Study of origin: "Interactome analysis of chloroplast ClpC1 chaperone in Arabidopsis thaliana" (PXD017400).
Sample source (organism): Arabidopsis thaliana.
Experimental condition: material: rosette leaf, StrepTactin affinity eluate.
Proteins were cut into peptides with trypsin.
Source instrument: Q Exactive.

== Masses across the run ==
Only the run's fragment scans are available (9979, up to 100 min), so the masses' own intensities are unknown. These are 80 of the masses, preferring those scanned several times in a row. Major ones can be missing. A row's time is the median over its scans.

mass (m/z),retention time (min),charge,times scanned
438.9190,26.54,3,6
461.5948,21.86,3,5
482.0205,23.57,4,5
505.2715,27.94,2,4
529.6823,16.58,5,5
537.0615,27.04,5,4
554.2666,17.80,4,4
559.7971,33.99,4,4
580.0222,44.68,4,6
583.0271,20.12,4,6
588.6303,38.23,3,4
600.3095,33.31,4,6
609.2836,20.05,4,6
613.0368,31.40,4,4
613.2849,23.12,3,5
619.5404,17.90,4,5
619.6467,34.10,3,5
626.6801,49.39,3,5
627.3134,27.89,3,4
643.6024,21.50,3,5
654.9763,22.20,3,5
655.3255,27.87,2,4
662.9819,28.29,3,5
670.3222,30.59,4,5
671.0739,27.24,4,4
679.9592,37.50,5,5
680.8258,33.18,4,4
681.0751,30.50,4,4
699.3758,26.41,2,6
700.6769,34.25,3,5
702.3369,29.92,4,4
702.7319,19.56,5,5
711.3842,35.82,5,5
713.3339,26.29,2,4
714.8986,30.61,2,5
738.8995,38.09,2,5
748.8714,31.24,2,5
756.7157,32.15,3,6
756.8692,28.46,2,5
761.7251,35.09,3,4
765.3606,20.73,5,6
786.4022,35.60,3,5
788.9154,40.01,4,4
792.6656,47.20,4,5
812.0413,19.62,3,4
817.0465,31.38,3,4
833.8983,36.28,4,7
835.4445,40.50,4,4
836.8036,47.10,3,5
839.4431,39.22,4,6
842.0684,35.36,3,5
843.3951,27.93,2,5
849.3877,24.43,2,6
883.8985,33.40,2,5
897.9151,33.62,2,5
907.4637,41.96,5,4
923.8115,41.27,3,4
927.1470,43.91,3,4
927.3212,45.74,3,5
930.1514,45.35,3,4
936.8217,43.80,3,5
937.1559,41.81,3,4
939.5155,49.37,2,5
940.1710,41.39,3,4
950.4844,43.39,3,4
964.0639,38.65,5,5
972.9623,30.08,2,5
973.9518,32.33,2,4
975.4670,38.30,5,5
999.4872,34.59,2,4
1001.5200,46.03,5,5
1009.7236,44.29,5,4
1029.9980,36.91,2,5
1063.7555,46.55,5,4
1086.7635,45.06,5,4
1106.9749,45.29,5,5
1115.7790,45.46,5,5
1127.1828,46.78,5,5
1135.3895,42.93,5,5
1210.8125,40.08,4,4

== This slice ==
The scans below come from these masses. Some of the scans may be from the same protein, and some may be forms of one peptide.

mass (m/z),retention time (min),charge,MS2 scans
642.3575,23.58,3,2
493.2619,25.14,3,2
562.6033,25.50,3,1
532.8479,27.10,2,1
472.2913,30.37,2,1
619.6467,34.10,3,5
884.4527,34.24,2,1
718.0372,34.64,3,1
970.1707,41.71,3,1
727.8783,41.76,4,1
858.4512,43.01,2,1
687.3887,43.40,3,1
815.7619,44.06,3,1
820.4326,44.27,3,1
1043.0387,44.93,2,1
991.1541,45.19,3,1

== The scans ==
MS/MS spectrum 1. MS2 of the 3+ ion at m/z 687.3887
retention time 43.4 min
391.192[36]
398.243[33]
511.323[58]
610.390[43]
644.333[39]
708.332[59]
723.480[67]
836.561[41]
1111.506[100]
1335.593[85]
Fragment matches: 391.192 is y3; 708.332 is y6; 1111.506 is y10; 511.323 is b6; 723.480 is b8; 836.561 is b9; 644.333 is y6-64
Candidates, best first:
#1 ILGGIGIVILSTSQGIM[+15.9949]TDR	0.90
Source protein: Small ribosomal subunit protein uS8c (rps8, P56801)

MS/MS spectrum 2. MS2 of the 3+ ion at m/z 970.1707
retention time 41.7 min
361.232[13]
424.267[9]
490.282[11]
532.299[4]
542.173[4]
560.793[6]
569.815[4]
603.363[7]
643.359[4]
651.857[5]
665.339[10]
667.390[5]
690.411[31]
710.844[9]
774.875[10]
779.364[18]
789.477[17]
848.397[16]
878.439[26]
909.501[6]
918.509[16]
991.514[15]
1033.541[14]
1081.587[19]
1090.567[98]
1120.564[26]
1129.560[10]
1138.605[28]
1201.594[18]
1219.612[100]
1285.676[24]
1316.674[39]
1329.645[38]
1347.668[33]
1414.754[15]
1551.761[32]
Fragment matches: 490.282 is y4; 603.363 is y5; 690.411 is y6; 789.477 is y7; 918.509 is y8; 1033.541 is y9; 1090.567 is y10; 1219.612 is y11; 1347.668 is y12; 1551.761 is y14; 1316.674 is y24^2; 1414.754 is b13; 1201.594 is y11-18; 1329.645 is y12-18; 665.339 is y12-18^2
Candidates, best first:
#1 YLPVNIKDIETAGFQEGDEVSLETLK	0.90
Source protein: Large ribosomal subunit protein uL15c (RPL15, P25873)

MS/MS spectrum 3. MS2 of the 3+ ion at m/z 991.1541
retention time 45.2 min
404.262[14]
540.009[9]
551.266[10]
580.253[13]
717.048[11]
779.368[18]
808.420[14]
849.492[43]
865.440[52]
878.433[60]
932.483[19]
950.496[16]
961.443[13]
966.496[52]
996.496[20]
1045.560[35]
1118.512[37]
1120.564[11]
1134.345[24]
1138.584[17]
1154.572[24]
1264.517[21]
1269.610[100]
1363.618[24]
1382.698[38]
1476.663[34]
Fragment matches: no assignments
Candidates, best first: unknown

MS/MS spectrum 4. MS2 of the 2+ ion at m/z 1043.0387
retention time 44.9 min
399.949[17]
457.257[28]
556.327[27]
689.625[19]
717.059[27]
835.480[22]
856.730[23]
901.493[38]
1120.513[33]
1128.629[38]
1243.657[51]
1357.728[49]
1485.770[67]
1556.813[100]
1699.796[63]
Fragment matches: 457.257 is y4; 556.327 is y5; 901.493 is y8; 1128.629 is y10; 1243.657 is y11; 1485.770 is y13; 1556.813 is y14
Candidates, best first:
#1 AGELSAAEIDNLMTIVANPR	0.90
Source protein: Small ribosomal subunit protein uS13z/uS13y/uS13x (RPS18A, P34788)

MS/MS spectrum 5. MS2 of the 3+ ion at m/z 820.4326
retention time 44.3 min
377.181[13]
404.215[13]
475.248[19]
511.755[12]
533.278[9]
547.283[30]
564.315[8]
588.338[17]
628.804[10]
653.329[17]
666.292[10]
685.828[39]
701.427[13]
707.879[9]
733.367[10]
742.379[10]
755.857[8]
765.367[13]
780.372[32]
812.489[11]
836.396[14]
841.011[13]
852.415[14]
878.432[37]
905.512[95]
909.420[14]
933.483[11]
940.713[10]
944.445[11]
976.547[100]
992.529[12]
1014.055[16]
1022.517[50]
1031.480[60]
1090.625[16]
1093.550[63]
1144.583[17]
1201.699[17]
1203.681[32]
Fragment matches: 404.215 is y4; 475.248 is y5; 588.338 is y6; 701.427 is y7; 905.512 is y9; 976.547 is y10; 1203.681 is y12; 852.415 is b8; 909.420 is b9; 1022.517 is b10; 511.755 is b10^2; 1093.550 is b11; 547.283 is b11^2; 628.804 is b12^2; 685.828 is b13^2; 742.379 is b14^2; 733.367 is b14-18^2
Candidates, best first:
#1 SPVGTHC[+71.0371]VGLAYNLAGFLLAAGEK	0.65
Source protein: ATP-dependent Clp protease proteolytic subunit-related protein 2, chloroplastic (CLPR2, Q9XJ36), if the peptide is right

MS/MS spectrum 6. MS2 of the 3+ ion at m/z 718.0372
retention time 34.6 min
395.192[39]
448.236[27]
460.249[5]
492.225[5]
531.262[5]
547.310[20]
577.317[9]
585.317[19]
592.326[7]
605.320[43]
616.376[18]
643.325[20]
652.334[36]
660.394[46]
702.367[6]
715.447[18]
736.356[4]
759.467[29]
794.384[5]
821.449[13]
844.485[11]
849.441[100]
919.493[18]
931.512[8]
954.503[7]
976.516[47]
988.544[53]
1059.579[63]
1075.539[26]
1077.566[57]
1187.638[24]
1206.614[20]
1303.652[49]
Fragment matches: 448.236 is y4; 547.310 is y5; 660.394 is y6; 759.467 is y7; 919.493 is y8; 460.249 is y8^2; 976.516 is y9; 1077.566 is y10; 1206.614 is y11; 1303.652 is y12; 652.334 is y12^2; 605.320 is b5; 702.367 is b6; 849.441 is b7; 1075.539 is b9; 643.325 is y12-18^2; 821.449 is a7
Candidates, best first:
#1 WAHPIPFPETGC[+57.0215]VLVATEK	0.99
Source protein: F14M2.10 protein (F14M2.10, Q9LQ30)
Another precursor seems to contribute: FVQAGSEVSALLGR (2+, m/z 717.39): 616.376 is y6; 715.447 is y7; 844.485 is y8; 988.544 is y10; 1059.579 is y11; 1187.638 is y12

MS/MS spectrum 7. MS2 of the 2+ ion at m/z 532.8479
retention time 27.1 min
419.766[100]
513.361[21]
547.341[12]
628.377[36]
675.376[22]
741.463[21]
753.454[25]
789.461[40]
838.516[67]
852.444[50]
Fragment matches: 513.361 is y4; 628.377 is y5; 741.463 is y6; 838.516 is y7; 419.766 is y7^2
Candidates, best first:
#1 LLPLDLRPK	0.90
Source protein: Large ribosomal subunit protein uL29w (RPL35D, Q9LZ41) (or a close relative)

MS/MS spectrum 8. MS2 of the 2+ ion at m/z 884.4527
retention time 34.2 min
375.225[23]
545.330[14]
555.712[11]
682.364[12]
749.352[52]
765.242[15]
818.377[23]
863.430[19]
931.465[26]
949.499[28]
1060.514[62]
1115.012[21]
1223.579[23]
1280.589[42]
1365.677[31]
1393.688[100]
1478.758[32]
Fragment matches: 375.225 is y3; 545.330 is y5; 818.377 is b7; 931.465 is b8; 1060.514 is b9; 1223.579 is b10; 1280.589 is b11; 1393.688 is b12; 1365.677 is a12
Candidates, best first:
#1 RFNAEEAIEYGLIDK	0.90
Source protein: ATP-dependent Clp protease proteolytic subunit-related protein 2, chloroplastic (CLPR2, Q9XJ36)

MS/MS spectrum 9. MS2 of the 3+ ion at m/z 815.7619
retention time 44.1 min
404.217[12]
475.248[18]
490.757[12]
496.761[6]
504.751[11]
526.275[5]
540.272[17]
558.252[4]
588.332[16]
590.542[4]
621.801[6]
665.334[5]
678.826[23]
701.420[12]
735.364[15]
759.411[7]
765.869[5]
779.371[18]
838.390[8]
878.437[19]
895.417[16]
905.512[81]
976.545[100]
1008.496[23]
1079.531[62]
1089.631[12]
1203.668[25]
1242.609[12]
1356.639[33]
Fragment matches: 404.217 is y4; 475.248 is y5; 588.332 is y6; 701.420 is y7; 905.512 is y9; 976.545 is y10; 1089.631 is y11; 1203.668 is y12; 838.390 is b8; 895.417 is b9; 1008.496 is b10; 504.751 is b10^2; 1079.531 is b11; 540.272 is b11^2; 1242.609 is b12; 621.801 is b12^2; 1356.639 is b13; 678.826 is b13^2; 735.364 is b14^2
Candidates, best first:
#1 SPVGTHC[+57.0215]VGLAYNLAGFLLAAGEK	0.99
Source protein: ATP-dependent Clp protease proteolytic subunit-related protein 2, chloroplastic (CLPR2, Q9XJ36)

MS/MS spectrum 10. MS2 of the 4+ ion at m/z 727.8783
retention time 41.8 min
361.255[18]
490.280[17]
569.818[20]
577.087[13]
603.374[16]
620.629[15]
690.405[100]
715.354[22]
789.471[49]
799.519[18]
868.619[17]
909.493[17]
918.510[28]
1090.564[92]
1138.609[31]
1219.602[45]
The same neutral mass as scan 2, at another charge and at about the same time. Shared peaks include scan 2's y4, y5, y6, y7, y8, y10 and y11.
Fragment matches: 490.280 is y4; 603.374 is y5; 690.405 is y6; 789.471 is y7; 918.510 is y8; 1090.564 is y10; 1219.602 is y11
Candidates, best first:
#1 YLPVNIKDIETAGFQEGDEVSLETLK	0.90
Source protein: Large ribosomal subunit protein uL15c (RPL15, P25873)

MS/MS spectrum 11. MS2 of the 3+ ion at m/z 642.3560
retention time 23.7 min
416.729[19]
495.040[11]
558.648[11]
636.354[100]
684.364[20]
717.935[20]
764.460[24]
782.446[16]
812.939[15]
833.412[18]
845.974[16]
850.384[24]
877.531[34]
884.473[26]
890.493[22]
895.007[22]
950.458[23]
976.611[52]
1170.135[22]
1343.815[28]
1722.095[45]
Fragment matches: 764.460 is y6; 877.531 is y7; 976.611 is y8; 845.974 is y15^2; 850.384 is b8; 812.939 is b15-17^2; 636.354 is prec-18^3
Candidates, best first:
#1 HPQEGPFGVVINRPLHK	0.90
Source protein: F14M2.10 protein (F14M2.10, Q9LQ30)

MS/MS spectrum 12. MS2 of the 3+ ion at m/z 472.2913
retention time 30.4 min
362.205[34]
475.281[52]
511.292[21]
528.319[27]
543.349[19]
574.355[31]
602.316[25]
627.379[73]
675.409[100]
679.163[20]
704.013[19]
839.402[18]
Fragment matches: 362.205 is y3; 475.281 is y4; 574.355 is y5; 675.409 is y6; 528.319 is b5; 627.379 is b6; 511.292 is b5-17
Candidates, best first:
#1 KSIAQVLTVISQK	0.90
Source protein: Large ribosomal subunit protein uL29w (RPL35D, Q9LZ41) (or a close relative)

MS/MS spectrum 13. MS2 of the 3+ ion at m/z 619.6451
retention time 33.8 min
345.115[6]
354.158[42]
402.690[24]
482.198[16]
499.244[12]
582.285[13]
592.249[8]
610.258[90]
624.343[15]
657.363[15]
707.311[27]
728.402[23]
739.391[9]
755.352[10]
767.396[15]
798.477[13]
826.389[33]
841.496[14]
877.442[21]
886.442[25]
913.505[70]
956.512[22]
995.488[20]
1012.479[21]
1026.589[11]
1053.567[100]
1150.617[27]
Fragment matches: 657.363 is y5; 728.402 is y6; 841.496 is y7; 956.512 is y8; 1053.567 is y9; 1150.617 is y10; 624.343 is y11^2; 482.198 is b5; 610.258 is b6; 707.311 is b7; 354.158 is b7^2; 402.690 is b8^2; 592.249 is b6-18
Candidates, best first:
#1 GSAHEQPPPDLASYLFK	0.99
Source protein: ATP-dependent Clp protease proteolytic subunit-related protein 4, chloroplastic (CLPR4, Q8LB10)

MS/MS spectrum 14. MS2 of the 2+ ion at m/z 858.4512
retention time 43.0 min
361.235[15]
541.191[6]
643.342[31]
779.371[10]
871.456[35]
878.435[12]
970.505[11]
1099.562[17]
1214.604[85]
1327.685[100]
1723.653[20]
Fragment matches: 643.342 is y5; 871.456 is y7; 970.505 is y8; 1099.562 is y9; 1214.604 is y10; 1327.685 is y11
Candidates, best first:
#1 AFGIIDEVIDERPLE	0.90
Source protein: ATP-dependent Clp protease proteolytic subunit 2, mitochondrial (CLPP2, Q9FN42)

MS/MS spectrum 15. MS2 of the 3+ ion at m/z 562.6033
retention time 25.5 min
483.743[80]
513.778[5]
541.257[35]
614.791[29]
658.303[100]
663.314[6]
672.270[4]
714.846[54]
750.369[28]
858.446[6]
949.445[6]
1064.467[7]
Fragment matches: 483.743 is y8^2; 541.257 is y9^2; 614.791 is y10^2; 658.303 is y11^2; 714.846 is y12^2; 750.369 is y13^2; 949.445 is y8-17
Candidates, best first:
#1 DAALSFN[+0.9840]GTQYEGRR	0.90
Source protein: Pyruvate dehydrogenase E1 component subunit alpha (AT9943_LOCUS7, A0A7G2DRX4)

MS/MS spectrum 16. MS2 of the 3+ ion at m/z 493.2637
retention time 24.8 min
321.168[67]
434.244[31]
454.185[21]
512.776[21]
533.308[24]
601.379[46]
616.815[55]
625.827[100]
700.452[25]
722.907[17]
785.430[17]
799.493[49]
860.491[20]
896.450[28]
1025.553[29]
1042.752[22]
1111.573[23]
Fragment matches: 434.244 is y3; 533.308 is y4; 896.450 is y7; 512.776 is y8^2; 625.827 is y10^2; 616.815 is y10-18^2
Candidates, best first:
#1 LNPEKDTFVLC[+71.0371]K	0.40
Source protein: Rhodanese-like/PpiC domain-containing protein 12, chloroplastic (At5g19370, Q93WI0), if the peptide is right

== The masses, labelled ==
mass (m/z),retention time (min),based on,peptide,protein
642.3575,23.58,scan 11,HPQEGPFGVVINRPLHK,F14M2.10
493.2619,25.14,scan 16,LNPEKDTFVLC[+71.0371]K (only a guess),"At5g19370, if the peptide is right"
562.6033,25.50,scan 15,DAALSFN[+0.9840]GTQYEGRR,Pyruvate dehydrogenase E1 component subunit alpha (A0A7G2DRX4)
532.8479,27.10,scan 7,LLPLDLRPK,RPL35D (or a close relative)
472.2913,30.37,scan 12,KSIAQVLTVISQK,RPL35D (or a close relative)
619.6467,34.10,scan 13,GSAHEQPPPDLASYLFK,CLPR4
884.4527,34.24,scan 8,RFNAEEAIEYGLIDK,CLPR2
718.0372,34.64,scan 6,WAHPIPFPETGC[+57.0215]VLVATEK,F14M2.10
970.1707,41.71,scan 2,YLPVNIKDIETAGFQEGDEVSLETLK,RPL15
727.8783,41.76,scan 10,YLPVNIKDIETAGFQEGDEVSLETLK,RPL15
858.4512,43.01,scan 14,AFGIIDEVIDERPLE,CLPP2
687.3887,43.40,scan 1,ILGGIGIVILSTSQGIM[+15.9949]TDR,rps8
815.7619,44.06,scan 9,SPVGTHC[+57.0215]VGLAYNLAGFLLAAGEK,CLPR2
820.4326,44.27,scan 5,SPVGTHC[+71.0371]VGLAYNLAGFLLAAGEK (uncertain),"CLPR2, if the peptide is right"
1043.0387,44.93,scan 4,AGELSAAEIDNLMTIVANPR,RPS18A
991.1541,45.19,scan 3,unknown,-

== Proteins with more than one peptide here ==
- Scans 6 and 11: 2 peptides of F14M2.10 protein (F14M2.10, Q9LQ30). These scans cover residues 145-163 and 184-200 of its 341 residues.
- Scans 7 and 12: 2 peptides of Large ribosomal subunit protein uL29w (RPL35D, Q9LZ41). These scans cover residues 52-64 and 78-86 of its 123 residues. Each could also come from a close relative.
- Scans 8 and 9: 2 peptides of ATP-dependent Clp protease proteolytic subunit-related protein 2, chloroplastic (CLPR2, Q9XJ36). These scans cover residues 156-179 and 244-258 of its 279 residues. Scan 5 may belong here too.